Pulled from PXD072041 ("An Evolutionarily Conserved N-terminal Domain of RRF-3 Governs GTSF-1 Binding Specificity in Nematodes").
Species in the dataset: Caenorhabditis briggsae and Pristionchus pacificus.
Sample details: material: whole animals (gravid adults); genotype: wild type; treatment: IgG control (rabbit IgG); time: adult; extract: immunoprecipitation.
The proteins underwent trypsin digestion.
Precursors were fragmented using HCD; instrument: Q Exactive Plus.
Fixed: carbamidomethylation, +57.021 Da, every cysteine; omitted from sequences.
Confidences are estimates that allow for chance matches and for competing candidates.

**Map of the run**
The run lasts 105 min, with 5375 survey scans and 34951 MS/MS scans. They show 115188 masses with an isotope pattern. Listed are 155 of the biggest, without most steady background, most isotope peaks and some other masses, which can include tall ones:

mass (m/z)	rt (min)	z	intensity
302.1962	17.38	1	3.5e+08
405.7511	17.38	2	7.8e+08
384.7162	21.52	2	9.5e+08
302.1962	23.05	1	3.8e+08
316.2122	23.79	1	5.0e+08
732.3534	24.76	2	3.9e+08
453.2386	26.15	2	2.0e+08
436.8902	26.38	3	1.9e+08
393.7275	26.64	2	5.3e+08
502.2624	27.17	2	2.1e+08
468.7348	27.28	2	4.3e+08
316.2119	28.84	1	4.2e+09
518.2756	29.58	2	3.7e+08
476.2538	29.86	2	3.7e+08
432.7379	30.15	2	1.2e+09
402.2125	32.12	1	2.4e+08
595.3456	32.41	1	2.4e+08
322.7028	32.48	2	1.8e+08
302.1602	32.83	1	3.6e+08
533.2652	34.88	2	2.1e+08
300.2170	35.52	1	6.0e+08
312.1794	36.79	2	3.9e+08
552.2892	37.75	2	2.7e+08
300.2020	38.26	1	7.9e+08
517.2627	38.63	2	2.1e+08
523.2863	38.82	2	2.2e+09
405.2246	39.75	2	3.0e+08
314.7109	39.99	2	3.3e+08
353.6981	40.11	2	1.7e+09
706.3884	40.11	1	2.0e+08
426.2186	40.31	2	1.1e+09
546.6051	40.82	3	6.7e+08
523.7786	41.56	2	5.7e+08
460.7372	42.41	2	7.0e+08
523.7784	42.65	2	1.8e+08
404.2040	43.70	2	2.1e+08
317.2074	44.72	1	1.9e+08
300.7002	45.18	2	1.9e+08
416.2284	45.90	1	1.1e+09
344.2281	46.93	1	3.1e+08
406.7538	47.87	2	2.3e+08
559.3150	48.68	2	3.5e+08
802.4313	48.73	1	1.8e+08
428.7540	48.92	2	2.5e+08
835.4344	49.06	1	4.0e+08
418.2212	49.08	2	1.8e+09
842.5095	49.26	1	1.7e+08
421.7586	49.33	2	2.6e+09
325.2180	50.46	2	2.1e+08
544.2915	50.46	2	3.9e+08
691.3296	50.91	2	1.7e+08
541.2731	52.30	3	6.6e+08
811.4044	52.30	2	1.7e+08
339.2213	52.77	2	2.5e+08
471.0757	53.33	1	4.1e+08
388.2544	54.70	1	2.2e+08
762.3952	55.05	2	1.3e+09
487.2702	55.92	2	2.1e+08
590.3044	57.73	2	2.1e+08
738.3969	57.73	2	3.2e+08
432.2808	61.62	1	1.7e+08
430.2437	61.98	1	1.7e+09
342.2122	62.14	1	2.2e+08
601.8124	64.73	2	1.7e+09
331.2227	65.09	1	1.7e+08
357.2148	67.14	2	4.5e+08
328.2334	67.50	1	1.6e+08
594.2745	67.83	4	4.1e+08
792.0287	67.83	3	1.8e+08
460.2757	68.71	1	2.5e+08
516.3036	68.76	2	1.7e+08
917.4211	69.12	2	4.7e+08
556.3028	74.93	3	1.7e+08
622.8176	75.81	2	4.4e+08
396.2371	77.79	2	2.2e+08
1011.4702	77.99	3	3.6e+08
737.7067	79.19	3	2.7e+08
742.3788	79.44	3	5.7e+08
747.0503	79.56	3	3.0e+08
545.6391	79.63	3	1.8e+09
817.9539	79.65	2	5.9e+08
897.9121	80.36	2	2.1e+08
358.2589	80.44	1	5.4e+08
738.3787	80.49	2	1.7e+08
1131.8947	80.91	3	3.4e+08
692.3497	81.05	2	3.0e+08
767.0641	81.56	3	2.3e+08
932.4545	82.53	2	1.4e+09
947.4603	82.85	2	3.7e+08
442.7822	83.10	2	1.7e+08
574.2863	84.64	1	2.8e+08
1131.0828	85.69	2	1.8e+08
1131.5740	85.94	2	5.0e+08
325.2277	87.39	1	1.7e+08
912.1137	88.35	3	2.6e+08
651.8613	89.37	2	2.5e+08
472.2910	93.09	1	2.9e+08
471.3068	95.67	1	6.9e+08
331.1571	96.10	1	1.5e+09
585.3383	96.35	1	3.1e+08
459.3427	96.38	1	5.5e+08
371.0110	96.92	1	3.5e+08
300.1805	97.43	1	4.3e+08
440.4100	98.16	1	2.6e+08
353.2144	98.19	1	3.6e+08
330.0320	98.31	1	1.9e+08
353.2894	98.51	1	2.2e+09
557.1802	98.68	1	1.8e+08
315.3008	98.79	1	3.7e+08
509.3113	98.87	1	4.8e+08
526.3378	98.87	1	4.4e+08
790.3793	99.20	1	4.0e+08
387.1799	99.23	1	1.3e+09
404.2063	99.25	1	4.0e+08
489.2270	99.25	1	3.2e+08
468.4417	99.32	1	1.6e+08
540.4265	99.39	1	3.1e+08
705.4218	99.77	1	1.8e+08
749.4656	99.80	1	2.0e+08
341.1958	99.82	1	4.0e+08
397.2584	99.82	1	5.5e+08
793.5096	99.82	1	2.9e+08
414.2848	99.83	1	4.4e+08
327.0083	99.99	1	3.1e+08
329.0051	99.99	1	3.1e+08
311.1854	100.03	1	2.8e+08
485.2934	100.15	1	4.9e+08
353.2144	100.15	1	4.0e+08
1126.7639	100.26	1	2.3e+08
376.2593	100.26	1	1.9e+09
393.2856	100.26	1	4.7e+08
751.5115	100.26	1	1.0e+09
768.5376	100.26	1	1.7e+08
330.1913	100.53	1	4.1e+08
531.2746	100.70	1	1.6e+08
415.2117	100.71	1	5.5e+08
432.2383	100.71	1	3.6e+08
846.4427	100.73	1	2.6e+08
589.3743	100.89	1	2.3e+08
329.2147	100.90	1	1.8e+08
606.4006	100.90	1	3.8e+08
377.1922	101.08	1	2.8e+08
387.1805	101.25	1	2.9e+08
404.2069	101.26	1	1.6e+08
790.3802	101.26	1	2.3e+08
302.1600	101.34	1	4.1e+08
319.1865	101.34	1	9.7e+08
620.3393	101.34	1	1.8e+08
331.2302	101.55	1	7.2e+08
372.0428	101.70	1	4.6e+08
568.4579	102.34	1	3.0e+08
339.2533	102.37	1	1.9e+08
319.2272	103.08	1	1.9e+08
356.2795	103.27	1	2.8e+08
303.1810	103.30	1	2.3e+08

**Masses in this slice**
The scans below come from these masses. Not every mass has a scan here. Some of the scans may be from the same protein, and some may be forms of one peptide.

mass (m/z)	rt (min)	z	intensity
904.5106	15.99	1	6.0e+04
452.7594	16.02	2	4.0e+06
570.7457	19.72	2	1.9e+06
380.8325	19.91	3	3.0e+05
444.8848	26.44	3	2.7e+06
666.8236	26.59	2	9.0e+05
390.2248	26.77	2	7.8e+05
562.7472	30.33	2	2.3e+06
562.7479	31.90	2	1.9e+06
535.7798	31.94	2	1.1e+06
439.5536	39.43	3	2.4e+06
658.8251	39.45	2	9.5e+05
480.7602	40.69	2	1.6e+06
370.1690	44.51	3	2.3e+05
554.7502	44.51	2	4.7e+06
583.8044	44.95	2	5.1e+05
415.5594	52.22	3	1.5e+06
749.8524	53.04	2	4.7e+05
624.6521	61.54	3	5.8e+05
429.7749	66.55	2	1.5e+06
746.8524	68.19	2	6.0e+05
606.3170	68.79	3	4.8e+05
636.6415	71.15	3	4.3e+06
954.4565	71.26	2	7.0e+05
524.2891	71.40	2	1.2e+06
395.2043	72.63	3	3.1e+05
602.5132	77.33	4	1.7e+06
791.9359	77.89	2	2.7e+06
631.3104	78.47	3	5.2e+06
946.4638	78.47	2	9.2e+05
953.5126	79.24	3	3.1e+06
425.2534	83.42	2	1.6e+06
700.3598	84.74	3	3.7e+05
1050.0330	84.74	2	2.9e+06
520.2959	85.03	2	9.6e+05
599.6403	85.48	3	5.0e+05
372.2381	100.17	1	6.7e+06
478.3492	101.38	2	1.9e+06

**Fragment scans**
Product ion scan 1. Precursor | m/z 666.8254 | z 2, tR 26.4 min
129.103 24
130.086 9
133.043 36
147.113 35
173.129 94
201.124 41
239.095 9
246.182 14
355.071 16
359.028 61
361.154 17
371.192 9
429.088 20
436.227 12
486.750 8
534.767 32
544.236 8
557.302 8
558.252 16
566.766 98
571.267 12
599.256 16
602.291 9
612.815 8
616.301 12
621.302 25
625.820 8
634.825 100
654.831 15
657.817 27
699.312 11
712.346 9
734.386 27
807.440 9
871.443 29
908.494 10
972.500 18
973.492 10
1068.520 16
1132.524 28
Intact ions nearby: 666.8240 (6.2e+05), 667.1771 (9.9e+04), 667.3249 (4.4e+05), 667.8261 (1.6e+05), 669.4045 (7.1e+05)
Matched peaks:
147.113: y(1) +K
246.182: y(2) +V
621.302: y(5) +NNM[Oxidation]
734.386: y(6) +I
871.443: y(7) +H
436.227: y(7)²⁺
972.500: y(8) +T
486.750: y(8)²⁺
1132.524: y(9) +C
566.766: y(9)²⁺
616.301: y(10)²⁺ +V
201.124: b(2) +TV
361.154: b(3) +C
599.256: b(5) +TH
712.346: b(6) +I
544.236: b(9)²⁺ +NNM[Oxidation]
129.103: y(1)-H2O
130.086: y(1)-NH3
557.302: y(5)-CH4SO
908.494: y(8)-CH4SO
1068.520: y(9)-CH4SO
534.767: y(9)-CH4SO²⁺
558.252: y(9)-NH3²⁺
173.129: a(2)
571.267: a(5)
634.825: precursor-CH4SO²⁺
657.817: precursor-H2O²⁺
133.043: imm. C(cam)
Call: TVCTHINNM[Oxidation]VK
How sure: high, 99%

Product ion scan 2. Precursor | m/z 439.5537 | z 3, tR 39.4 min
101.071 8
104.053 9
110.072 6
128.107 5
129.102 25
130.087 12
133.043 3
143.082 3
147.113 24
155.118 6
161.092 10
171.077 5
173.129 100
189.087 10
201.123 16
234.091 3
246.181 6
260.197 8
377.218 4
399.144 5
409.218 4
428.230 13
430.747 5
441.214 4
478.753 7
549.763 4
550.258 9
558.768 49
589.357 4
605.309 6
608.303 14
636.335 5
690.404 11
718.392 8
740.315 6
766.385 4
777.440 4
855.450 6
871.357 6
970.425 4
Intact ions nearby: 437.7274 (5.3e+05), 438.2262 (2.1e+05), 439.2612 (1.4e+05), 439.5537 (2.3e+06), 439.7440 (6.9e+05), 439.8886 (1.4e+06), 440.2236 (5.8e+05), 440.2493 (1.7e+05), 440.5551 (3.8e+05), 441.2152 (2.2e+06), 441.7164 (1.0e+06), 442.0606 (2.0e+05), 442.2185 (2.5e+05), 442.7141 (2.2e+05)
Relative to scan 1, this peptide measures about 16.00 Da lighter. The peaks in common include scan 1's b(2), y(1) and y(2). Moved by the same mass, divided by the ion's charge: scan 1's y(5) to 605.309, y(6) to 718.392, y(7) to 855.450, y(7)²⁺ to 428.230, y(8)²⁺ to 478.753.
Matched peaks:
147.113: y(1) +K
246.181: y(2) +V
377.218: y(3) +M
605.309: y(5) +NN
718.392: y(6) +I
855.450: y(7) +H
428.230: y(7)²⁺
478.753: y(8)²⁺ +T
558.768: y(9)²⁺ +C
608.303: y(10)²⁺ +V
201.123: b(2) +TV
129.102: y(1)-H2O
130.087: y(1)-NH3
549.763: y(9)-H2O²⁺
550.258: y(9)-NH3²⁺
173.129: a(2)
399.144: internal-CTH
104.053: imm. M
110.072: imm. H
133.043: imm. C(cam)
Call: TVCTHINNMVK
How sure: high, 99%

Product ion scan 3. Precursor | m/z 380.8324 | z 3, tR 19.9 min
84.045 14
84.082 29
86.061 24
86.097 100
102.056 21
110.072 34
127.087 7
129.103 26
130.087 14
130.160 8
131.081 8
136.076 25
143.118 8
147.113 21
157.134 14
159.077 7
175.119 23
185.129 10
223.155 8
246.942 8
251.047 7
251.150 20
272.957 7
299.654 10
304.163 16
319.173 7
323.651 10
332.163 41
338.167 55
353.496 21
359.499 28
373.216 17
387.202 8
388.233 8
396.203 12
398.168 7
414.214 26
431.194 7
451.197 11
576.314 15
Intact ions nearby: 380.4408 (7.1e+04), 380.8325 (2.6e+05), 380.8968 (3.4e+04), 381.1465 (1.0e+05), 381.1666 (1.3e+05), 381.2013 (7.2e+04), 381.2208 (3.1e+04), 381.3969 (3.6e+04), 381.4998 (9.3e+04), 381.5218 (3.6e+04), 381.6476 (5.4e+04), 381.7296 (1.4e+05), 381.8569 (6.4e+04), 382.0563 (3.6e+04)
Matched peaks:
175.119: y(1) +R
304.163: y(2) +E
451.197: y(3) +M[Oxidation]
251.150: b(2) +HL
414.214: b(3) +Y
387.202: y(3)-CH4SO
396.203: b(3)-H2O
223.155: a(2)
359.499: precursor-CH4SO³⁺
84.045: imm. E-H2O
86.097: imm. L/I
102.056: imm. E
110.072: imm. H
136.076: imm. Y
Call: HLYM[Oxidation]EM[Oxidation]ER
How sure: high, 98%

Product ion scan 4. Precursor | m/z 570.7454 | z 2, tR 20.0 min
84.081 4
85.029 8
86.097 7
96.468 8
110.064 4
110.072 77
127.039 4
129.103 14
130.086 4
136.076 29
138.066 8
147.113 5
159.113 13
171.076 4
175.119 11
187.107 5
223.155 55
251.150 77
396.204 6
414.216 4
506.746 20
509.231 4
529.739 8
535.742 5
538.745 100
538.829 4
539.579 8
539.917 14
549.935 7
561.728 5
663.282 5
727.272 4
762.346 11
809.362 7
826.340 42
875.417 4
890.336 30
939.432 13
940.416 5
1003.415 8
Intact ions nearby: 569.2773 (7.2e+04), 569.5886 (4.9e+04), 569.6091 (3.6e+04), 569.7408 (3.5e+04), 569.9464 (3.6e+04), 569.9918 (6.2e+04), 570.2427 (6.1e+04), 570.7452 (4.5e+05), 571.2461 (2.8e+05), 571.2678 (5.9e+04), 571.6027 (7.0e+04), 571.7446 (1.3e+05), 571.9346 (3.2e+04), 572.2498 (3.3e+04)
Same neutral mass as scan 3, at another charge and at about the same time. Shared peaks include scan 3's b(2), b(3) and y(1).
Matched peaks:
175.119: y(1) +R
727.272: y(5)
890.336: y(6) +Y
1003.415: y(7) +L
251.150: b(2) +HL
414.216: b(3) +Y
826.340: y(6)-CH4SO
396.204: b(3)-H2O
223.155: a(2)
538.745: precursor-CH4SO²⁺
86.097: imm. L/I
110.072: imm. H
136.076: imm. Y
Call: HLYM[Oxidation]EM[Oxidation]ER
How sure: high, 99%

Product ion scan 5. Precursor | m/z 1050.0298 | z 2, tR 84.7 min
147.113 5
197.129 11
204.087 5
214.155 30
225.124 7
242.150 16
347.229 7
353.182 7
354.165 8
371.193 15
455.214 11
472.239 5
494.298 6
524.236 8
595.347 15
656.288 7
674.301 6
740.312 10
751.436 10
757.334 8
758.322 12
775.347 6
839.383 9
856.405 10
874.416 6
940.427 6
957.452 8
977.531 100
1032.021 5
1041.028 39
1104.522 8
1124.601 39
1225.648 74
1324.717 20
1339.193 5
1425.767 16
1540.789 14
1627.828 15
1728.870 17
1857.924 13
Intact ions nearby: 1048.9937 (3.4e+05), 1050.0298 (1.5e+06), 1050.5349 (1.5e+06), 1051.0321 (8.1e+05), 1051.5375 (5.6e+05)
Matched peaks:
147.113: y(1) +K
347.229: y(3) +TV
494.298: y(4) +F
595.347: y(5) +T
751.436: y(7) +GV
977.531: y(9) +PE
1124.601: y(10) +F
1225.648: y(11) +T
1324.717: y(12) +V
1425.767: y(13) +T
1540.789: y(14) +D
1627.828: y(15) +S
1728.870: y(16) +T
1857.924: y(17) +E
242.150: b(2) +QI
371.193: b(3) +E
472.239: b(4) +T
674.301: b(6) +SD
775.347: b(7) +T
874.416: b(8) +V
225.124: b(2)-NH3
353.182: b(3)-H2O
354.165: b(3)-NH3
455.214: b(4)-NH3
656.288: b(6)-H2O
757.334: b(7)-H2O
758.322: b(7)-NH3
856.405: b(8)-H2O
957.452: b(9)-H2O
1104.522: b(10)-H2O
214.155: a(2)
1041.028: precursor-H2O²⁺
Call: QIETSDTVTFPEGVTFTVK
How sure: high, 99%

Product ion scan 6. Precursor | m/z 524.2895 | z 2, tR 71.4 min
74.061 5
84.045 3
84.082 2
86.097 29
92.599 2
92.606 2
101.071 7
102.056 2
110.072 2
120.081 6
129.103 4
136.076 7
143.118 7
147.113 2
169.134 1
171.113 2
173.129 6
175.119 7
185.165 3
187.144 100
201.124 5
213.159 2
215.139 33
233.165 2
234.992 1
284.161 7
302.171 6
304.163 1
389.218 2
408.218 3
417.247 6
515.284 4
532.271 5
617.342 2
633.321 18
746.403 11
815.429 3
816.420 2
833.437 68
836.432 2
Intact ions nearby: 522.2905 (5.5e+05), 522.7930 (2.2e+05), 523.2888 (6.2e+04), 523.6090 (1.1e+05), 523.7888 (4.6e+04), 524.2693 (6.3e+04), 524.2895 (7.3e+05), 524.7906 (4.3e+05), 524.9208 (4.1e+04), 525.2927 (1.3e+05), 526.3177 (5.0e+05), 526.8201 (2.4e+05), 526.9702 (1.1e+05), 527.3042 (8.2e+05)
Matched peaks:
175.119: y(1) +R
304.163: y(2) +E
417.247: y(3) +I
532.271: y(4) +D
633.321: y(5) +T
746.403: y(6) +L
833.437: y(7) +S
215.139: b(2) +TL
302.171: b(3) +S
815.429: y(7)-H2O
408.218: y(7)-H2O²⁺
284.161: b(3)-H2O
74.061: a(1)
187.144: a(2)
515.284: precursor-H2O²⁺
173.129: internal-LS-CO
201.124: internal-LS
84.045: imm. E-H2O
86.097: imm. L/I
102.056: imm. E
Call: TLSLTDIER
How sure: high, 99%

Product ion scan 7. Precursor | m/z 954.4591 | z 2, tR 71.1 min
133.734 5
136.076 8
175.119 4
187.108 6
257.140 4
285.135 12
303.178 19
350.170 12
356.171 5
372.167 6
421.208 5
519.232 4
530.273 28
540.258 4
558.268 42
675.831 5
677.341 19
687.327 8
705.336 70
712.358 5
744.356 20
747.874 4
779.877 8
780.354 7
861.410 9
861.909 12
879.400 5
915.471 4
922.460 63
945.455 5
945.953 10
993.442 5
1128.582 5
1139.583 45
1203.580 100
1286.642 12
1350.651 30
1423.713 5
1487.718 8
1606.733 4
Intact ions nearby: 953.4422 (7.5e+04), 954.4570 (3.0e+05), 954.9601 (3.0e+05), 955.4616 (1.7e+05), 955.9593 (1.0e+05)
Matched peaks:
175.119: y(1) +R
303.178: y(3) +AG
879.400: y(8)
993.442: y(9) +N
1203.580: y(11) +PI
1350.651: y(12) +F
675.831: y(12)²⁺
1487.718: y(13) +H
744.356: y(13)²⁺
779.877: y(14)²⁺ +A
861.410: y(15)²⁺ +Y
187.108: b(2) +SV
350.170: b(3) +Y
421.208: b(4) +A
558.268: b(5) +H
705.336: b(6) +F
915.471: b(8) +PI
1128.582: b(10) +NV
1139.583: y(11)-CH4SO
1286.642: y(12)-CH4SO
1423.713: y(13)-CH4SO
712.358: y(13)-CH4SO²⁺
747.874: y(14)-CH4SO²⁺
540.258: b(5)-H2O
687.327: b(6)-H2O
530.273: a(5)
677.341: a(6)
922.460: precursor-CH4SO²⁺
945.455: precursor-H2O²⁺
945.953: precursor-NH3²⁺
257.140: internal-HF-CO
285.135: internal-HF
356.171: internal-AHF
372.167: internal-YAH
519.232: internal-YAHF
136.076: imm. Y
861.909: y(15)²⁺ 13C
Call: SVYAHFPINVSM[Oxidation]QDAGR
How sure: high, 99%

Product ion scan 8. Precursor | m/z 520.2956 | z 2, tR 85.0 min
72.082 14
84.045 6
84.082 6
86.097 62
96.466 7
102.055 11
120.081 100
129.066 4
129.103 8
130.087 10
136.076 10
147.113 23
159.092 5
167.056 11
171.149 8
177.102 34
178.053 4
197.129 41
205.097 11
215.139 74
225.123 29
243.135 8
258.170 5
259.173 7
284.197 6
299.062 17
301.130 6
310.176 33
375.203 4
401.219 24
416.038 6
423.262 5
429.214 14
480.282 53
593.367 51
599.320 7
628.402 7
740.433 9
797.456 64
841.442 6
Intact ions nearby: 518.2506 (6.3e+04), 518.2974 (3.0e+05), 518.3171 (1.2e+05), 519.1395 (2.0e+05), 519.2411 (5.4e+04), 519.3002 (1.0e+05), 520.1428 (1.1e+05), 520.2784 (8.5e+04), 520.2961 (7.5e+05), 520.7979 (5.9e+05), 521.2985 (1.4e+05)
Matched peaks:
147.113: y(1) +K
310.176: y(2) +Y
423.262: y(3) +L
480.282: y(4) +G
593.367: y(5) +L
740.433: y(6) +F
797.456: y(7) +G
243.135: b(2) +EL
129.103: y(1)-H2O
130.087: y(1)-NH3
225.123: b(2)-H2O
429.214: b(4)-H2O
599.320: b(6)-H2O
102.055: a(1)
215.139: a(2)
177.102: internal-GF-CO
205.097: internal-GF
284.197: internal-LGL
375.203: internal-GFLG
84.045: imm. E-H2O
84.082: imm. K-NH3
86.097: imm. L/I
120.081: imm. F
136.076: imm. Y
Call: ELGFLGLYK
How sure: high, 99%

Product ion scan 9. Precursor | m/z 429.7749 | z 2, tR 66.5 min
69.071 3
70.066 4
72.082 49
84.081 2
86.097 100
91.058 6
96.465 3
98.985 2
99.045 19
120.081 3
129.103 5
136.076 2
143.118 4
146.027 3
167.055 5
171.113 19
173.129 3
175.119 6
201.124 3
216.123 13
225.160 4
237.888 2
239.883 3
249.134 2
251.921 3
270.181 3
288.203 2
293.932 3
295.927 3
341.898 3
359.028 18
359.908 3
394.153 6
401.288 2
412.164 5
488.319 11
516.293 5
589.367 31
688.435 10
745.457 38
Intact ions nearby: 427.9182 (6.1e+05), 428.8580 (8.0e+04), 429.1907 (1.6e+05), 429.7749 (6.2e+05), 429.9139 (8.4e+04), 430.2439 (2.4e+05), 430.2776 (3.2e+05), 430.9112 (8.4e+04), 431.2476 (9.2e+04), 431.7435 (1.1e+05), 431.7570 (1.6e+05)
Matched peaks:
175.119: y(1) +R
288.203: y(2) +I
401.288: y(3) +I
488.319: y(4) +S
589.367: y(5) +T
688.435: y(6) +V
745.457: y(7) +G
171.113: b(2) +IG
270.181: b(3) +V
143.118: a(2)
173.129: internal-VT-CO
201.124: internal-VT
72.082: imm. V
86.097: imm. L/I
Call: IGVTSIIR
How sure: high, 99%

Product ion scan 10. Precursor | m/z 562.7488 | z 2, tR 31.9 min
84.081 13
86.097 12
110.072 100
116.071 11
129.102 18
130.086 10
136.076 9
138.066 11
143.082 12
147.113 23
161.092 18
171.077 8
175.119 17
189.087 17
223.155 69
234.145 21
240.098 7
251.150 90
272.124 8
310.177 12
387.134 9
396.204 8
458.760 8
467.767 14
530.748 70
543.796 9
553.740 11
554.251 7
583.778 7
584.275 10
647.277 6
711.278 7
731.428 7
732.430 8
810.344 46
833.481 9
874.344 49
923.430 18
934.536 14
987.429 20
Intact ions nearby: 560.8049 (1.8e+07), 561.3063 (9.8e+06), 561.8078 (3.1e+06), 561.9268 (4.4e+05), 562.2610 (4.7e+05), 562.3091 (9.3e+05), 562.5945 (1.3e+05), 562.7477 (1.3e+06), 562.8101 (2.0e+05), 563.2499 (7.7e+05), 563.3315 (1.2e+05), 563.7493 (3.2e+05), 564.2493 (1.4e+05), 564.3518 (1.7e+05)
Against scan 4, this peptide measures about 15.99 Da lighter. Shared peaks include that scan's b(2) and y(1). Moved by the same mass: scan 4's y(5) to 711.278, y(6) to 874.344, y(7) to 987.429.
Matched peaks:
175.119: y(1) +R
711.278: y(5)
874.344: y(6) +Y
987.429: y(7) +L
251.150: b(2) +HL
810.344: y(6)-CH4SO
923.430: y(7)-CH4SO
396.204: b(3)-H2O
223.155: a(2)
530.748: precursor-CH4SO²⁺
553.740: precursor-H2O²⁺
86.097: imm. L/I
110.072: imm. H
136.076: imm. Y
Call: HLYMEM[Oxidation]ER
How sure: low, 60%
Other contenders: HLYM[Oxidation]EMER - low, 40%

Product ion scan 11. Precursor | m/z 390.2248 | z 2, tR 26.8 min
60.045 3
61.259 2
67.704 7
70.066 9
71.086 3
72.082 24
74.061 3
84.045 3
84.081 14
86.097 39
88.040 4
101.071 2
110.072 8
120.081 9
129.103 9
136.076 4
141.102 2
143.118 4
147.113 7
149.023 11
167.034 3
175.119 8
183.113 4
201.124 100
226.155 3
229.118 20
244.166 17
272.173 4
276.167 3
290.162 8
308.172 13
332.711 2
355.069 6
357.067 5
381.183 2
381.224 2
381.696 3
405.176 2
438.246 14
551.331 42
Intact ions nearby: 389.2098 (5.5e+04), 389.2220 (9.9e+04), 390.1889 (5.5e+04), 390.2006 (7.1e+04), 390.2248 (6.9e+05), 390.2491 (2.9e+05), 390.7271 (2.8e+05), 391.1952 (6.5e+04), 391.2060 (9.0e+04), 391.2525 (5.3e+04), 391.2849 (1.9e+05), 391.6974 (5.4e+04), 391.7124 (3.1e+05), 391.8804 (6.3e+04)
Matched peaks:
147.113: y(1) +K
244.166: y(2) +P
381.224: y(3) +H
438.246: y(4) +G
551.331: y(5) +L
276.167: y(5)²⁺
332.711: y(6)²⁺ +I
229.118: b(2) +DI
129.103: y(1)-H2O
226.155: y(2)-H2O
88.040: a(1)
201.124: a(2)
308.172: internal-LGH
70.066: imm. P
84.081: imm. K-NH3
86.097: imm. L/I
110.072: imm. H
Call: DILGHPK
How sure: fairly high, 95%

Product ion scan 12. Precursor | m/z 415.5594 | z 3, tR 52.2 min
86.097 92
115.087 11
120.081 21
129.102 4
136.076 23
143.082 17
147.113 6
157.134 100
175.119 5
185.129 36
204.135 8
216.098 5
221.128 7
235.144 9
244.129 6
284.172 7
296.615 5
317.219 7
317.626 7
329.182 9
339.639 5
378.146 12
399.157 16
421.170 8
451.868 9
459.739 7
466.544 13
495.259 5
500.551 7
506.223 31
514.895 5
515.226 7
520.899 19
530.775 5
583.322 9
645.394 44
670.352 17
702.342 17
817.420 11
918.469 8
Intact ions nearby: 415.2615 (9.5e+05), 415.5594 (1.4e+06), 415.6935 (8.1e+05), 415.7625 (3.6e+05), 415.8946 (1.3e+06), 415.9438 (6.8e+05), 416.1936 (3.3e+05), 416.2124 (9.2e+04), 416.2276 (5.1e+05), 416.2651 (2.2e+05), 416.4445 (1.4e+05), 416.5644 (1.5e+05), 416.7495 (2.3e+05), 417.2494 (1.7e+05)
Matched peaks:
147.113: y(1) +K
284.172: y(2) +H
583.322: y(5) +GIE
670.352: y(6) +S
817.420: y(7) +F
918.469: y(8) +T
459.739: y(8)²⁺
495.259: y(9)²⁺ +A
530.775: y(10)²⁺ +A
185.129: b(2) +LA
129.102: y(1)-H2O
157.134: a(2)
115.087: internal-AA-CO
143.082: internal-AA
244.129: internal-AAT
86.097: imm. L/I
120.081: imm. F
Call: LAAATFSGIEHK
How sure: high, 99%

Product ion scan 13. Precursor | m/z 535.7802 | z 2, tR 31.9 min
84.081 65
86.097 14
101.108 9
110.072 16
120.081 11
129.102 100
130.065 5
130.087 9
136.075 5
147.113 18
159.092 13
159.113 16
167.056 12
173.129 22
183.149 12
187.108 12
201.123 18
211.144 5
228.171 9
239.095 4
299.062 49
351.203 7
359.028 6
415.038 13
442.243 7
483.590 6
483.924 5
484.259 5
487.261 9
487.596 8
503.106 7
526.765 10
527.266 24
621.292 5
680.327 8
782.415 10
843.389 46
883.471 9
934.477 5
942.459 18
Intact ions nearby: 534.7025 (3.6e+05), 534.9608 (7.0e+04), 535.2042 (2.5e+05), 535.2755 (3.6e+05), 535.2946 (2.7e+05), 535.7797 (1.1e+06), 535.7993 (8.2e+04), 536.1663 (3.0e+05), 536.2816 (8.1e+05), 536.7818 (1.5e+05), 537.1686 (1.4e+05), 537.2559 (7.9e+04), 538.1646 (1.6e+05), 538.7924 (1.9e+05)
Matched peaks:
147.113: y(1) +K
351.203: y(3) +GF
680.327: y(6) +AEE
843.389: y(7) +Y
942.459: y(8) +V
228.171: b(2) +KV
129.102: y(1)-H2O
130.087: y(1)-NH3
211.144: b(2)-NH3
101.108: a(1)
527.266: precursor-NH3²⁺
84.081: imm. K-NH3
120.081: imm. F
136.075: imm. Y
Call: KVYAEEGFK
How sure: high, 99%

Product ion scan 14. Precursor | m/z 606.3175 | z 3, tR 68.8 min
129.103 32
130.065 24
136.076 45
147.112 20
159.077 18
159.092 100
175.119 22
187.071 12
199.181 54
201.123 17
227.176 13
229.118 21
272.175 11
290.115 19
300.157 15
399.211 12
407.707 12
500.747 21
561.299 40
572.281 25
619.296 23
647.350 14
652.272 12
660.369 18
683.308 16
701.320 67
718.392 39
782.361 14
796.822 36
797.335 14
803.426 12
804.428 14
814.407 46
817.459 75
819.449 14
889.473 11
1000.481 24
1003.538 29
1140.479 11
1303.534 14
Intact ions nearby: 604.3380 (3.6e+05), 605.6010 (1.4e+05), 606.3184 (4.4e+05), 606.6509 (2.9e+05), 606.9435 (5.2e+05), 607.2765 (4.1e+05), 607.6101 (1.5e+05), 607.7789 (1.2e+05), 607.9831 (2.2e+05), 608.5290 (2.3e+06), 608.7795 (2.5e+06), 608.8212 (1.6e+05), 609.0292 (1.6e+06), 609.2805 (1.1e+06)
Matched peaks:
147.112: y(1) +K
572.281: y(5)
701.320: y(6) +E
814.407: y(7) +L
407.707: y(7)²⁺
1000.481: y(8) +W
500.747: y(8)²⁺
647.350: b(6)
718.392: b(7) +A
817.459: b(8) +V
1003.538: b(9) +W
129.103: y(1)-H2O
683.308: y(6)-H2O
136.076: imm. Y
159.092: imm. W
Call: KYQGGLAVWLESSNHK
How sure: fairly high, 90%

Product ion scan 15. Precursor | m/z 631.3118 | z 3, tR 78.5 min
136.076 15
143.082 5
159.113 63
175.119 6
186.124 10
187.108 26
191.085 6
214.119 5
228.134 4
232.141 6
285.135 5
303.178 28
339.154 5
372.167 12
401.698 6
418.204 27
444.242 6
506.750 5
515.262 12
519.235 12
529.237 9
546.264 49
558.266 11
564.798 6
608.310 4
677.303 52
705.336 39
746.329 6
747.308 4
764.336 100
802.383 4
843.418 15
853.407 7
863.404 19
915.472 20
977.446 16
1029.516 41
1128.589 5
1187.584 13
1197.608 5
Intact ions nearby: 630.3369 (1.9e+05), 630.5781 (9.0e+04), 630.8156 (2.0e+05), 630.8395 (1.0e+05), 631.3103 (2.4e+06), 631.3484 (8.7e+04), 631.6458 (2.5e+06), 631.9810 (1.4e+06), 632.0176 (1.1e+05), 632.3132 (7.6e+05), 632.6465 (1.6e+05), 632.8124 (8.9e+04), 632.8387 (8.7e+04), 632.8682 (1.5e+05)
Relative to scan 7, the neutral mass is about 15.99 Da lighter. Shared peaks include that scan's b(2), b(5), b(6), b(8), b(10), y(1) and y(3). Moved by the same mass, divided by the ion's charge: that scan's y(8) to 863.404, y(9) to 977.446, y(11) to 1187.584, y(15)²⁺ to 853.407.
Matched peaks:
175.119: y(1) +R
232.141: y(2) +G
303.178: y(3) +A
418.204: y(4) +D
546.264: y(5) +Q
677.303: y(6) +M
339.154: y(6)²⁺
764.336: y(7) +S
863.404: y(8) +V
977.446: y(9) +N
1187.584: y(11) +PI
853.407: y(15)²⁺
187.108: b(2) +SV
558.266: b(5) +YAH
705.336: b(6) +F
802.383: b(7) +P
401.698: b(7)²⁺
915.472: b(8) +I
1029.516: b(9) +N
515.262: b(9)²⁺
1128.589: b(10) +V
564.798: b(10)²⁺
608.310: b(11)²⁺ +S
529.237: y(5)-NH3
746.329: y(7)-H2O
747.308: y(7)-NH3
506.750: b(9)-NH3²⁺
1197.608: b(11)-H2O
159.113: a(2)
186.124: internal-NV-CO
214.119: internal-NV
228.134: internal-IN
285.135: internal-HF
372.167: internal-YAH
519.235: internal-YAHF
136.076: imm. Y
Call: SVYAHFPINVSMQDAGR
How sure: high, 99%

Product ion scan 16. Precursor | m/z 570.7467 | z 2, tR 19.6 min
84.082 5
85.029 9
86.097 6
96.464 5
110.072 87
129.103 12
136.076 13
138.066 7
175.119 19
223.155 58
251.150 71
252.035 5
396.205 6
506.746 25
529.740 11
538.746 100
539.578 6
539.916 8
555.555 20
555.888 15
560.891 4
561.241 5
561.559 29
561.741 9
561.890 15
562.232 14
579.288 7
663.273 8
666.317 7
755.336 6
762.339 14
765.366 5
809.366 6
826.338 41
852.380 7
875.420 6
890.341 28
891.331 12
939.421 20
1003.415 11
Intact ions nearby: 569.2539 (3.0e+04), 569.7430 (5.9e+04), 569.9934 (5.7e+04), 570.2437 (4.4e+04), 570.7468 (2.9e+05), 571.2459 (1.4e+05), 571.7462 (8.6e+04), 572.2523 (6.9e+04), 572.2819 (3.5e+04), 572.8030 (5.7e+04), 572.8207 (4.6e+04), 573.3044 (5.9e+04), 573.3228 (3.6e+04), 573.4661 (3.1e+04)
The same precursor as scan 4 and at about the same time. The peaks in common include scan 4's b(2), y(1), y(6) and y(7).
Matched peaks:
175.119: y(1) +R
890.341: y(6)
1003.415: y(7) +L
251.150: b(2) +HL
561.241: b(4) +YM[Oxidation]
663.273: y(5)-CH4SO
826.338: y(6)-CH4SO
939.421: y(7)-CH4SO
396.205: b(3)-H2O
223.155: a(2)
538.746: precursor-CH4SO²⁺
561.741: precursor-H2O²⁺
562.232: precursor-NH3²⁺
86.097: imm. L/I
110.072: imm. H
136.076: imm. Y
Call: HLYM[Oxidation]EM[Oxidation]ER
How sure: high, 98%

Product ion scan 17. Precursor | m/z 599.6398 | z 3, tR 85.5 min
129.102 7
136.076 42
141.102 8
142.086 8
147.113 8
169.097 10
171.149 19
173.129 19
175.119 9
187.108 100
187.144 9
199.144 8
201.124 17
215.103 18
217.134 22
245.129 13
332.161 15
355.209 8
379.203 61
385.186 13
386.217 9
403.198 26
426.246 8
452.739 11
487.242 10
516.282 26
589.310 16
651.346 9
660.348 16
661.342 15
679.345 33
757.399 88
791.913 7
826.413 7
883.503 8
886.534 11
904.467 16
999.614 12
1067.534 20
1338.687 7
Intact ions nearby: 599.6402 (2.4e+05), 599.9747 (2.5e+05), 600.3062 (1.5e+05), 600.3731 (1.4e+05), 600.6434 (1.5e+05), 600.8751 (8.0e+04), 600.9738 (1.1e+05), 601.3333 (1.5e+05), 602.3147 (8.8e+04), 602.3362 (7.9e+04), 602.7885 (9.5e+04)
Matched peaks:
147.113: y(1) +K
355.209: y(3) +HA
426.246: y(4) +A
589.310: y(5) +Y
660.348: y(6) +A
757.399: y(7) +P
379.203: y(7)²⁺
904.467: y(8) +F
452.739: y(8)²⁺
1067.534: y(9) +Y
1338.687: y(12) +SAI
791.913: y(14)²⁺ +PF
215.103: b(2) +DV
129.102: y(1)-H2O
201.124: y(2)-NH3
187.108: a(2)
141.102: internal-PA-CO
169.097: internal-PA
217.134: internal-PF-CO
245.129: internal-PF
332.161: internal-PFS
403.198: internal-PFSA
516.282: internal-PFSAI
679.345: internal-PFSAIY
136.076: imm. Y
Call: DVPFSAIYFPAYAHAK
How sure: high, 99%

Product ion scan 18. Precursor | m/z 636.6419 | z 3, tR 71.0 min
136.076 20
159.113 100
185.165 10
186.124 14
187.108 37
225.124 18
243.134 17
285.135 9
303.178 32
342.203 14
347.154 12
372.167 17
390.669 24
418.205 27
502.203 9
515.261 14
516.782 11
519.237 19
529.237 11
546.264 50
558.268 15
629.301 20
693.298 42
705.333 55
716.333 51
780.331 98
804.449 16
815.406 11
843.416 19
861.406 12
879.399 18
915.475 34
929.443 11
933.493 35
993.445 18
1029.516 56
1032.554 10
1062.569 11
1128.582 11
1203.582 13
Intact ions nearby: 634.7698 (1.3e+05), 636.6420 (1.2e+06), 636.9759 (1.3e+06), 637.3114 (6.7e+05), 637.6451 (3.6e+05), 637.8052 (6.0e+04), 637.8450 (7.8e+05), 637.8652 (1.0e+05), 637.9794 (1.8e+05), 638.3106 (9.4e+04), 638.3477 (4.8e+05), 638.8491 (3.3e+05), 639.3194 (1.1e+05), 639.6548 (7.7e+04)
Same neutral mass as scan 7, at another charge and at about the same time. Recurring here: that scan's b(6), b(8), b(10), y(3), y(8), y(9), y(11) and y(15)²⁺.
Matched peaks:
303.178: y(3) +AGR
418.205: y(4) +D
546.264: y(5) +Q
693.298: y(6) +M[Oxidation]
347.154: y(6)²⁺
780.331: y(7) +S
390.669: y(7)²⁺
879.399: y(8) +V
993.445: y(9) +N
1203.582: y(11) +PI
861.406: y(15)²⁺
187.108: b(2) +SV
558.268: b(5) +YAH
705.333: b(6) +F
915.475: b(8) +PI
1029.516: b(9) +N
515.261: b(9)²⁺
1128.582: b(10) +V
529.237: y(5)-NH3
629.301: y(6)-CH4SO
716.333: y(7)-CH4SO
815.406: y(8)-CH4SO
929.443: y(9)-CH4SO
159.113: a(2)
285.135: internal-HF
372.167: internal-YAH
519.237: internal-YAHF
136.076: imm. Y
Call: SVYAHFPINVSM[Oxidation]QDAGR
How sure: high, 99%

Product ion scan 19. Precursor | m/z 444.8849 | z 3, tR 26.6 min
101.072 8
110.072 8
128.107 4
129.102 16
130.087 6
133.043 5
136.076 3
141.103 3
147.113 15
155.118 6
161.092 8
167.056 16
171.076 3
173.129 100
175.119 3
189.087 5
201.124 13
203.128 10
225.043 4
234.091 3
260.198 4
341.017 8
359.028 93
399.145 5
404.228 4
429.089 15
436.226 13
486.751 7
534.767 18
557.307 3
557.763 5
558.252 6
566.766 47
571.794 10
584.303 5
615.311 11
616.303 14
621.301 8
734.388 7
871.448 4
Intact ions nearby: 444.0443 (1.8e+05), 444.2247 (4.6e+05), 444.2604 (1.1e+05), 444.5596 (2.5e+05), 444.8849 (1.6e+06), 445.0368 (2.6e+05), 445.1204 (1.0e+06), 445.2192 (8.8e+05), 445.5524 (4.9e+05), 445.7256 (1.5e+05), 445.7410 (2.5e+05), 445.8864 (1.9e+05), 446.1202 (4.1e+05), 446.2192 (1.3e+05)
Same neutral mass as scan 1, in a different charge state and at about the same time. Shared peaks include that scan's y(1), y(5), y(6), y(7), y(7)²⁺, y(8)²⁺, y(9)²⁺ and y(10)²⁺.
Matched peaks:
147.113: y(1) +K
621.301: y(5)
734.388: y(6) +I
871.448: y(7) +H
436.226: y(7)²⁺
486.751: y(8)²⁺ +T
566.766: y(9)²⁺ +C
616.303: y(10)²⁺ +V
201.124: b(2) +TV
129.102: y(1)-H2O
130.087: y(1)-NH3
557.307: y(5)-CH4SO
404.228: y(7)-CH4SO²⁺
534.767: y(9)-CH4SO²⁺
557.763: y(9)-H2O²⁺
558.252: y(9)-NH3²⁺
584.303: y(10)-CH4SO²⁺
173.129: a(2)
399.145: internal-CTH
110.072: imm. H
133.043: imm. C(cam)
Call: TVCTHINNM[Oxidation]VK
How sure: high, 99%

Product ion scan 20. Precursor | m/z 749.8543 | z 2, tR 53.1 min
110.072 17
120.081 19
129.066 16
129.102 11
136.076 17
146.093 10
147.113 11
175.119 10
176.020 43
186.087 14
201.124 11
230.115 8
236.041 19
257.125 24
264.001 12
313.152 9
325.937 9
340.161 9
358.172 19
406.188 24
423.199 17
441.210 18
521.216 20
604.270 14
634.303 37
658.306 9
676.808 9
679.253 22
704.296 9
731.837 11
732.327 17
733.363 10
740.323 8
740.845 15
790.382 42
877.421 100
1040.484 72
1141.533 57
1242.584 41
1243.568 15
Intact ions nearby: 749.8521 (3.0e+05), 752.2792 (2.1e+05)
Matched peaks:
175.119: y(1) +R
406.188: y(3) +CA
521.216: y(4) +D
634.303: y(5) +I
733.363: y(6) +V
790.382: y(7) +G
877.421: y(8) +S
1040.484: y(9) +Y
1141.533: y(10) +T
1242.584: y(11) +T
129.066: b(2) +AG
257.125: b(3) +Q
358.172: b(4) +T
340.161: b(4)-H2O
441.210: b(5)-H2O
604.270: b(6)-H2O
740.845: precursor-H2O²⁺
186.087: internal-GQ
230.115: internal-QT
136.076: imm. Y
Call: AGQTTYSGVIDCAR
How sure: high, 99%

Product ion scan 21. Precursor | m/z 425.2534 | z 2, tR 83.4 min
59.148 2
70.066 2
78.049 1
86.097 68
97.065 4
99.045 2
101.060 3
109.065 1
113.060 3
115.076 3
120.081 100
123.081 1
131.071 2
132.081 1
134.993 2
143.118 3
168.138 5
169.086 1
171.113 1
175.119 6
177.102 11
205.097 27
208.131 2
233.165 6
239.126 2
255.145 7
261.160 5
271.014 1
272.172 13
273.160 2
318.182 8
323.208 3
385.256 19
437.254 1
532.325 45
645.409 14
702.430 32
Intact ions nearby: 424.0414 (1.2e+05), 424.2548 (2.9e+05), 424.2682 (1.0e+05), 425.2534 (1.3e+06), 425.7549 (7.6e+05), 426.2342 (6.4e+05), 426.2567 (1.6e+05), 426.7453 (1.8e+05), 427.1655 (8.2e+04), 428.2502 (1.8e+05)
Matched peaks:
175.119: y(1) +R
272.172: y(2) +P
385.256: y(3) +L
532.325: y(4) +F
645.409: y(5) +L
323.208: y(5)²⁺
702.430: y(6) +G
205.097: b(2) +FG
318.182: b(3) +L
255.145: y(2)-NH3
177.102: a(2)
143.118: internal-GL-CO
171.113: internal-GL
233.165: internal-LF-CO
261.160: internal-LF
70.066: imm. P
86.097: imm. L/I
120.081: imm. F
Call: FGLFLPR
How sure: high, 99%

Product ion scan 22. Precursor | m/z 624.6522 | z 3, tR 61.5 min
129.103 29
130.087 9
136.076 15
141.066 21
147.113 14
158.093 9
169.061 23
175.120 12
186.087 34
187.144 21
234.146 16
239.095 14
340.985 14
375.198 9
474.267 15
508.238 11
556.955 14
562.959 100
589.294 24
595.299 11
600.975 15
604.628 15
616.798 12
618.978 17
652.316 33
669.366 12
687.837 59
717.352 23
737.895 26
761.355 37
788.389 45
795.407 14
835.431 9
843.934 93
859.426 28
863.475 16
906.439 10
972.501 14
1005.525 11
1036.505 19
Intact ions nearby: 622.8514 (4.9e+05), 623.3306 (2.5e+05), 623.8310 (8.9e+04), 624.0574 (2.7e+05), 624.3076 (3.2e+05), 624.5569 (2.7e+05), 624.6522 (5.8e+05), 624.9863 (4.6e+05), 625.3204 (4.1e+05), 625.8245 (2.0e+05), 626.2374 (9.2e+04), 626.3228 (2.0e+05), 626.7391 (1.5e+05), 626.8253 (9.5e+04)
Matched peaks:
147.113: y(1) +K
234.146: y(2) +S
669.366: y(11)²⁺
737.895: y(12)²⁺ +H
795.407: y(13)²⁺ +D
843.934: y(14)²⁺ +P
562.959: y(14)³⁺
600.975: y(15)³⁺ +N
186.087: b(2) +AN
129.103: y(1)-H2O
130.087: y(1)-NH3
169.061: b(2)-NH3
158.093: a(2)
618.978: precursor-NH3³⁺
136.076: imm. Y
Call: ANPDHLRPIFDQYASK
How sure: fairly high, 90%
Likely interfering peptide: VKADRDEASPYAAM[Oxidation]LAAQDVAER/4 at m/z 624.06, with y(1) 175.120, y(3) 375.198, y(4) 474.267, y(5) 589.294, y(6) 717.352, y(7) 788.389, y(8) 859.426

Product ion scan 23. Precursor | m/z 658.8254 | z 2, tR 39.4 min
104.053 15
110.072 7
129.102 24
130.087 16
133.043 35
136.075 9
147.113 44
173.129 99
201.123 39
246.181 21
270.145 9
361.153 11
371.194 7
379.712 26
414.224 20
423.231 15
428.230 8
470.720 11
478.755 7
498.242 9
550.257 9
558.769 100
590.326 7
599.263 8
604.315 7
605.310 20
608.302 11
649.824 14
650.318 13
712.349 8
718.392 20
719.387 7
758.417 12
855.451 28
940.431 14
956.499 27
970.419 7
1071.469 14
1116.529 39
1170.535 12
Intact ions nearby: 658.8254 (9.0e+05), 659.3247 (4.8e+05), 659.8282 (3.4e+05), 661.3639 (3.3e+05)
Same neutral mass as scan 2, in a different charge state and at about the same time. Shared peaks include that scan's y(2), y(5), y(6), y(7), y(7)²⁺, y(8)²⁺, y(9)²⁺ and y(10)²⁺.
Matched peaks:
147.113: y(1) +K
246.181: y(2) +V
605.310: y(5) +NNM
718.392: y(6) +I
855.451: y(7) +H
428.230: y(7)²⁺
956.499: y(8) +T
478.755: y(8)²⁺
1116.529: y(9) +C
558.769: y(9)²⁺
608.302: y(10)²⁺ +V
201.123: b(2) +TV
361.153: b(3) +C
599.263: b(5) +TH
712.349: b(6) +I
940.431: b(8) +NN
470.720: b(8)²⁺
1071.469: b(9) +M
1170.535: b(10) +V
129.102: y(1)-H2O
130.087: y(1)-NH3
550.257: y(9)-NH3²⁺
173.129: a(2)
649.824: precursor-H2O²⁺
650.318: precursor-NH3²⁺
104.053: imm. M
110.072: imm. H
133.043: imm. C(cam)
Call: TVCTHINNMVK
How sure: high, 99%

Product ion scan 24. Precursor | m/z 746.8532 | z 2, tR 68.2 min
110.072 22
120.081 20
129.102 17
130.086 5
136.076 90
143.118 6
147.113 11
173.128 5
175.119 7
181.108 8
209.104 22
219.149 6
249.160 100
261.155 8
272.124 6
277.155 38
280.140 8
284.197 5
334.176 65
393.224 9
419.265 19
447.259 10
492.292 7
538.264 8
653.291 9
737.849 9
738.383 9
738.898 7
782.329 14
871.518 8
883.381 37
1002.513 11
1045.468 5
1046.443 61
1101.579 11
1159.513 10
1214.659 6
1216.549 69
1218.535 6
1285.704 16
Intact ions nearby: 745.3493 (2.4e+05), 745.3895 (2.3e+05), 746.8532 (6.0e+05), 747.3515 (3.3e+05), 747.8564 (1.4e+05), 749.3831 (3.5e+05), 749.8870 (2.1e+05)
Matched peaks:
147.113: y(1) +K
261.155: y(2) +N
538.264: y(4) +NY
653.291: y(5) +D
782.329: y(6) +E
883.381: y(7) +T
1046.443: y(8) +Y
1159.513: y(9) +L
1216.549: y(10) +G
277.155: b(2) +YL
334.176: b(3) +G
447.259: b(4) +L
129.102: y(1)-H2O
130.086: y(1)-NH3
249.160: a(2)
419.265: a(4)
737.849: precursor-H2O²⁺
284.197: internal-LGL
136.076: imm. Y
Call: YLGLYTEDNYNK
How sure: high, 99%

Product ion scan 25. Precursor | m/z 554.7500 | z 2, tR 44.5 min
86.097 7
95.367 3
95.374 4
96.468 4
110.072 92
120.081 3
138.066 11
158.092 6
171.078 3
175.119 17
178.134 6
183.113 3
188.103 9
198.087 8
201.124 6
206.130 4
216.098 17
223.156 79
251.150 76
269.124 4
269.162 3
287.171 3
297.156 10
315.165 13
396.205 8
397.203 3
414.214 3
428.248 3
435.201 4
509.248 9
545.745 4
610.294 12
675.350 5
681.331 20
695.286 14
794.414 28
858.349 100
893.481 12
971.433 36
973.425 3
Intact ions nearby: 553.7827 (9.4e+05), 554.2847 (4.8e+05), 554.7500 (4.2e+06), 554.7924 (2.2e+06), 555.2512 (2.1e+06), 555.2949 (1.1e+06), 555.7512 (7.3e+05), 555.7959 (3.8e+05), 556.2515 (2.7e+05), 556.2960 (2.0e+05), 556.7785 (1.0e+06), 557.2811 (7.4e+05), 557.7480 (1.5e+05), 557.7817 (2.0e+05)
Compared with scan 3, the neutral mass is about 31.99 Da lighter. The peaks in common include that scan's b(2), b(3) and y(1).
Matched peaks:
175.119: y(1) +R
435.201: y(3) +ME
695.286: y(5) +ME
858.349: y(6) +Y
971.433: y(7) +L
251.150: b(2) +HL
414.214: b(3) +Y
158.092: y(1)-NH3
396.205: b(3)-H2O
223.156: a(2)
545.745: precursor-H2O²⁺
86.097: imm. L/I
110.072: imm. H
Call: HLYMEMER
How sure: high, 99%

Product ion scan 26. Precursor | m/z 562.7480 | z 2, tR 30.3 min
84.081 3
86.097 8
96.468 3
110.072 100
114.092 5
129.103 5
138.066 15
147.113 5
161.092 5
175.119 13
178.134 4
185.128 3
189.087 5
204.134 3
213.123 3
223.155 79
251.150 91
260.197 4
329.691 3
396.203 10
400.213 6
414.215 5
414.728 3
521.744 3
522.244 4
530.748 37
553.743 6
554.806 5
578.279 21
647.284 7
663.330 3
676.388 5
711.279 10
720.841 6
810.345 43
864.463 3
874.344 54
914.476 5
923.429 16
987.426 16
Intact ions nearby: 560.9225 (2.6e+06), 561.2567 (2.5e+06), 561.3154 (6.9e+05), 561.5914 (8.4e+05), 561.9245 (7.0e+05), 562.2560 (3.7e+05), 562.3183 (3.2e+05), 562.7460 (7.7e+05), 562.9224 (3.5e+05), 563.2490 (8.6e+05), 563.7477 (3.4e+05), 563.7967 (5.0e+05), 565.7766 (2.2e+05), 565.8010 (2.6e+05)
Against scan 3, this peptide measures about 15.99 Da lighter. The peaks in common include that scan's b(2), b(3) and y(1).
Matched peaks:
175.119: y(1) +R
711.279: y(5)
874.344: y(6) +Y
987.426: y(7) +L
251.150: b(2) +HL
414.215: b(3) +Y
647.284: y(5)-CH4SO
810.345: y(6)-CH4SO
923.429: y(7)-CH4SO
396.203: b(3)-H2O
223.155: a(2)
530.748: precursor-CH4SO²⁺
553.743: precursor-H2O²⁺
86.097: imm. L/I
110.072: imm. H
Call: HLYMEM[Oxidation]ER
How sure: medium, 65%
Other contenders: HLYM[Oxidation]EMER - very low, 35%

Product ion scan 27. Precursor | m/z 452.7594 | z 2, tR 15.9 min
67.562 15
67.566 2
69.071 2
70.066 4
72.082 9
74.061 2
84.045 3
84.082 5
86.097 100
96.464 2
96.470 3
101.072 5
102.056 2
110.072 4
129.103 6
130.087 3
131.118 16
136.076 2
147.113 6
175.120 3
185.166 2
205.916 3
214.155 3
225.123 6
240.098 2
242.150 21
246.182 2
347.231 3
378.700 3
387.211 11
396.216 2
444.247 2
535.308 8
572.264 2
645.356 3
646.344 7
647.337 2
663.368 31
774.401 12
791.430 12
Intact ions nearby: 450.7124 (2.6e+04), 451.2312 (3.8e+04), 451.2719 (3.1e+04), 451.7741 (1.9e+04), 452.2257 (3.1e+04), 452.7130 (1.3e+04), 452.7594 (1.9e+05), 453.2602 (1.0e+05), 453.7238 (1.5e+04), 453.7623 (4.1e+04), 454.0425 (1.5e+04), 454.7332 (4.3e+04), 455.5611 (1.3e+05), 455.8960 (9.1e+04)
Matched peaks:
147.113: y(1) +K
246.182: y(2) +V
347.231: y(3) +T
535.308: y(5) +ST
663.368: y(6) +Q
791.430: y(7) +Q
396.216: y(7)²⁺
242.150: b(2) +IQ
129.103: y(1)-H2O
130.087: y(1)-NH3
645.356: y(6)-H2O
646.344: y(6)-NH3
774.401: y(7)-NH3
387.211: y(7)-H2O²⁺
225.123: b(2)-NH3
214.155: a(2)
444.247: precursor-NH3²⁺
72.082: imm. V
74.061: imm. T
84.045: imm. Q-NH3
84.082: imm. K-NH3
86.097: imm. L/I
101.072: imm. Q
Call: IQQSTTVK
How sure: high, 99%

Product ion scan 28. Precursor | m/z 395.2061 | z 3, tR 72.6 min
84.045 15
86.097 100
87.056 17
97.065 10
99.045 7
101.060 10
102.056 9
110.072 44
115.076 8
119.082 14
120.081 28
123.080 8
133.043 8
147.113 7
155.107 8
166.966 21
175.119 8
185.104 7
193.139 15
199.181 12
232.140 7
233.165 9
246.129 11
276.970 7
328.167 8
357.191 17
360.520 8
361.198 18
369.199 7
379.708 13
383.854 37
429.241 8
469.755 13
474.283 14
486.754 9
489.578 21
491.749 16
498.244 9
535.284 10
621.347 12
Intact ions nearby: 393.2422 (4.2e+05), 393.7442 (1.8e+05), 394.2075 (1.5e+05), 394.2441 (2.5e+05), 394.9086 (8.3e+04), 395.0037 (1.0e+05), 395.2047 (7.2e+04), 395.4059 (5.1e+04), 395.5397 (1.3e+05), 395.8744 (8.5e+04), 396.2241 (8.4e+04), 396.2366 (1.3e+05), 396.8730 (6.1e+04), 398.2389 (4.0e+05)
Matched peaks:
175.119: y(1) +R
361.198: y(2) +W
474.283: y(3) +I
621.347: y(4) +F
379.708: y(5)²⁺ +H
429.241: y(6)²⁺ +V
486.754: y(7)²⁺ +D
535.284: y(8)²⁺ +P
357.191: y(8)³⁺
87.056: a(1)
86.097: imm. L/I
110.072: imm. H
120.081: imm. F
Call: NPDVHFIWR
How sure: high, 99%

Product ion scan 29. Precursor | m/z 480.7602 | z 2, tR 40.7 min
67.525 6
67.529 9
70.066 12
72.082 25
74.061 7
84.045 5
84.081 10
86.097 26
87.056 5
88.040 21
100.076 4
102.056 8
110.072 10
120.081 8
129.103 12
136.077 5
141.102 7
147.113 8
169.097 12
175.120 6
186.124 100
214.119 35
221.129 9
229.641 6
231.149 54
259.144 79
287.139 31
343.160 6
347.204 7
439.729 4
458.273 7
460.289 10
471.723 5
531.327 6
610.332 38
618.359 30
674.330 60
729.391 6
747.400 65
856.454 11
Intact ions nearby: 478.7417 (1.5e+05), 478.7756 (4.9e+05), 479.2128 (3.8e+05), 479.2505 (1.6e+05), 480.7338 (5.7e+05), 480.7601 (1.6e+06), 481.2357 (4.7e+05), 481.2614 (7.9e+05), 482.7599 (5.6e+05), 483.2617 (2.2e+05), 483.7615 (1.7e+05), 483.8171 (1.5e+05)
Matched peaks:
175.120: y(1) +R
347.204: y(3) +AT
460.289: y(4) +L
531.327: y(5) +A
618.359: y(6) +S
747.400: y(7) +E
214.119: b(2) +NV
343.160: b(3) +E
259.144: y(2)-NH3
729.391: y(7)-H2O
87.056: a(1)
186.124: a(2)
72.082: imm. V
74.061: imm. T
84.045: imm. E-H2O
86.097: imm. L/I
102.056: imm. E
Call: NVESALATR
How sure: high, 99%

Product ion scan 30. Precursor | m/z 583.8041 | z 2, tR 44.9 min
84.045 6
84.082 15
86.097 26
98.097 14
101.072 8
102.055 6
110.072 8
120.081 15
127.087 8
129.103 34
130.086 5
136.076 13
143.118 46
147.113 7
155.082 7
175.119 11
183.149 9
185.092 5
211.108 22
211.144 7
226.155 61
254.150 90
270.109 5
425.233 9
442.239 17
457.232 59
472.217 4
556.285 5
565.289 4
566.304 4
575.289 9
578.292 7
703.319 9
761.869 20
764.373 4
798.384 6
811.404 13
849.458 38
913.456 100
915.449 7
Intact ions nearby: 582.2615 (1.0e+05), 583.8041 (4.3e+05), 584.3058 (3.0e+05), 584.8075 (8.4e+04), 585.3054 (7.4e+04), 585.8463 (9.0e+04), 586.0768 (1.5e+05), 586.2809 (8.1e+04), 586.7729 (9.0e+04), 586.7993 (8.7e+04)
Matched peaks: -
Call: no confident match

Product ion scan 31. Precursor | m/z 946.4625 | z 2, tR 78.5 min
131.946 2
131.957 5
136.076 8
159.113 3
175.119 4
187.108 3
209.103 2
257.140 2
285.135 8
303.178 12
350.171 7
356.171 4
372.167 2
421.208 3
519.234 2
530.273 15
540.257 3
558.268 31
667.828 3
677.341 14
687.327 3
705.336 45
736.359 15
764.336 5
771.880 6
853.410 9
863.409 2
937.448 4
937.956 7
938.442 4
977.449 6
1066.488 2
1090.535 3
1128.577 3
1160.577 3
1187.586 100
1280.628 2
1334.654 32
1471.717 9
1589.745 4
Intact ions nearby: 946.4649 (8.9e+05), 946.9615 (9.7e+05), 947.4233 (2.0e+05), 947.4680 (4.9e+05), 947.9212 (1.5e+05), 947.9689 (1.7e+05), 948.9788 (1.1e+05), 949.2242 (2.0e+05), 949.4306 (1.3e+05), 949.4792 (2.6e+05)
Same neutral mass as scan 15, in a different charge state and at about the same time. Recurring here: scan 15's b(10), y(1), y(3), y(7), y(8), y(9), y(11) and y(15)²⁺.
Matched peaks:
175.119: y(1) +R
303.178: y(3) +AG
764.336: y(7)
863.409: y(8) +V
977.449: y(9) +N
1090.535: y(10) +I
1187.586: y(11) +P
1334.654: y(12) +F
667.828: y(12)²⁺
1471.717: y(13) +H
736.359: y(13)²⁺
771.880: y(14)²⁺ +A
853.410: y(15)²⁺ +Y
187.108: b(2) +SV
350.171: b(3) +Y
421.208: b(4) +A
558.268: b(5) +H
705.336: b(6) +F
1128.577: b(10)
1589.745: b(14)
540.257: b(5)-H2O
687.327: b(6)-H2O
159.113: a(2)
530.273: a(5)
677.341: a(6)
937.448: precursor-H2O²⁺
937.956: precursor-NH3²⁺
209.103: internal-AH
257.140: internal-HF-CO
285.135: internal-HF
356.171: internal-AHF
372.167: internal-YAH
519.234: internal-YAHF
136.076: imm. Y
Call: SVYAHFPINVSMQDAGR
How sure: high, 99%

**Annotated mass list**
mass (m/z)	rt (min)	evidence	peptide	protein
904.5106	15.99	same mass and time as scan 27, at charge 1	IQQSTTVK	Large ribosomal subunit protein uL6 (A0A2A6CIB3)
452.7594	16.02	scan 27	IQQSTTVK	Large ribosomal subunit protein uL6 (A0A2A6CIB3)
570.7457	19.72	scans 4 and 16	HLYM[Oxidation]EM[Oxidation]ER	Large ribosomal subunit protein uL6 (A0A2A6CIB3)
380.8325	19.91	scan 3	HLYM[Oxidation]EM[Oxidation]ER	Large ribosomal subunit protein uL6 (A0A2A6CIB3)
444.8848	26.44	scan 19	TVCTHINNM[Oxidation]VK	Large ribosomal subunit protein uL6 (A0A2A6CIB3)
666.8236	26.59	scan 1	TVCTHINNM[Oxidation]VK	Large ribosomal subunit protein uL6 (A0A2A6CIB3)
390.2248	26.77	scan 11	DILGHPK	glucuronosyltransferase (A0A2A6B954)
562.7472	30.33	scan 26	HLYMEM[Oxidation]ER (site uncertain)	Large ribosomal subunit protein uL6 (A0A2A6CIB3)
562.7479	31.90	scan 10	HLYMEM[Oxidation]ER (site uncertain)	Large ribosomal subunit protein uL6 (A0A2A6CIB3)
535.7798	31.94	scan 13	KVYAEEGFK	HLH domain-containing protein (A0A2A6BZC3)
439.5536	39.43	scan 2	TVCTHINNMVK	Large ribosomal subunit protein uL6 (A0A2A6CIB3)
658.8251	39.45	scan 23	TVCTHINNMVK	Large ribosomal subunit protein uL6 (A0A2A6CIB3)
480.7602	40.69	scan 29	NVESALATR	HLH domain-containing protein (A0A2A6BZC3)
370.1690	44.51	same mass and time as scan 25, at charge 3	HLYMEMER	Large ribosomal subunit protein uL6 (A0A2A6CIB3)
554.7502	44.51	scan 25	HLYMEMER	Large ribosomal subunit protein uL6 (A0A2A6CIB3)
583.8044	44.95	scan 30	no label	-
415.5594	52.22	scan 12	LAAATFSGIEHK	HLH domain-containing protein (A0A2A6BZC3)
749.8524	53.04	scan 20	AGQTTYSGVIDCAR	HLH domain-containing protein (A0A2A6BZC3)
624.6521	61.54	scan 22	ANPDHLRPIFDQYASK	HLH domain-containing protein (A0A2A6BZC3)
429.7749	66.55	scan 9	IGVTSIIR	HLH domain-containing protein (A0A2A6BZC3)
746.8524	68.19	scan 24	YLGLYTEDNYNK	HLH domain-containing protein (A0A2A6BZC3)
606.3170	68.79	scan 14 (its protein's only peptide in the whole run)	KYQGGLAVWLESSNHK	cox1 (rests on one peptide)
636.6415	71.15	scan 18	SVYAHFPINVSM[Oxidation]QDAGR	Large ribosomal subunit protein uL6 (A0A2A6CIB3)
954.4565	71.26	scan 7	SVYAHFPINVSM[Oxidation]QDAGR	Large ribosomal subunit protein uL6 (A0A2A6CIB3)
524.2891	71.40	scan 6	TLSLTDIER	HLH domain-containing protein (A0A2A6BZC3)
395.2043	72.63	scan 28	NPDVHFIWR	glucuronosyltransferase (A0A2A6B954)
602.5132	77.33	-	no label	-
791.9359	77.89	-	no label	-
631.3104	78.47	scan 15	SVYAHFPINVSMQDAGR	Large ribosomal subunit protein uL6 (A0A2A6CIB3)
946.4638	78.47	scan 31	SVYAHFPINVSMQDAGR	Large ribosomal subunit protein uL6 (A0A2A6CIB3)
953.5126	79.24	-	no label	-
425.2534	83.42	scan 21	FGLFLPR	HLH domain-containing protein (A0A2A6BZC3)
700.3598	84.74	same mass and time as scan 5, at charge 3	QIETSDTVTFPEGVTFTVK	Large ribosomal subunit protein uL6 (A0A2A6CIB3)
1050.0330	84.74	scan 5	QIETSDTVTFPEGVTFTVK	Large ribosomal subunit protein uL6 (A0A2A6CIB3)
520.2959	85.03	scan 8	ELGFLGLYK	HLH domain-containing protein (A0A2A6BZC3)
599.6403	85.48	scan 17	DVPFSAIYFPAYAHAK	HLH domain-containing protein (A0A2A6BZC3)
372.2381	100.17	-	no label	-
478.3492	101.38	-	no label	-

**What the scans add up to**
- Scans 1, 2, 3, 4, 5, 7, 10, 15, 16, 18, 19, 23, 25, 26, 27 and 31: 5 peptides of Large ribosomal subunit protein uL6 (WBGene00118108, A0A2A6CIB3, Pristionchus pacificus). These scans cover residues 11-29, 48-55, 78-88, 100-116 and 167-174 of its 196 residues.
- Scans 6, 8, 9, 12, 13, 17, 20, 21, 22, 24 and 29: 11 peptides of HLH domain-containing protein (WBGene00278326, A0A2A6BZC3, Pristionchus pacificus). These scans cover residues 47-55, 61-76, 93-104, 347-355, 530-546, 555-570, 616-638 and 705-723 of its 729 residues.
- Scans 11 and 28: 2 peptides of glucuronosyltransferase (WBGene00273641, A0A2A6B954, Pristionchus pacificus). These scans cover residues 312-320 and 341-347 of its 1199 residues.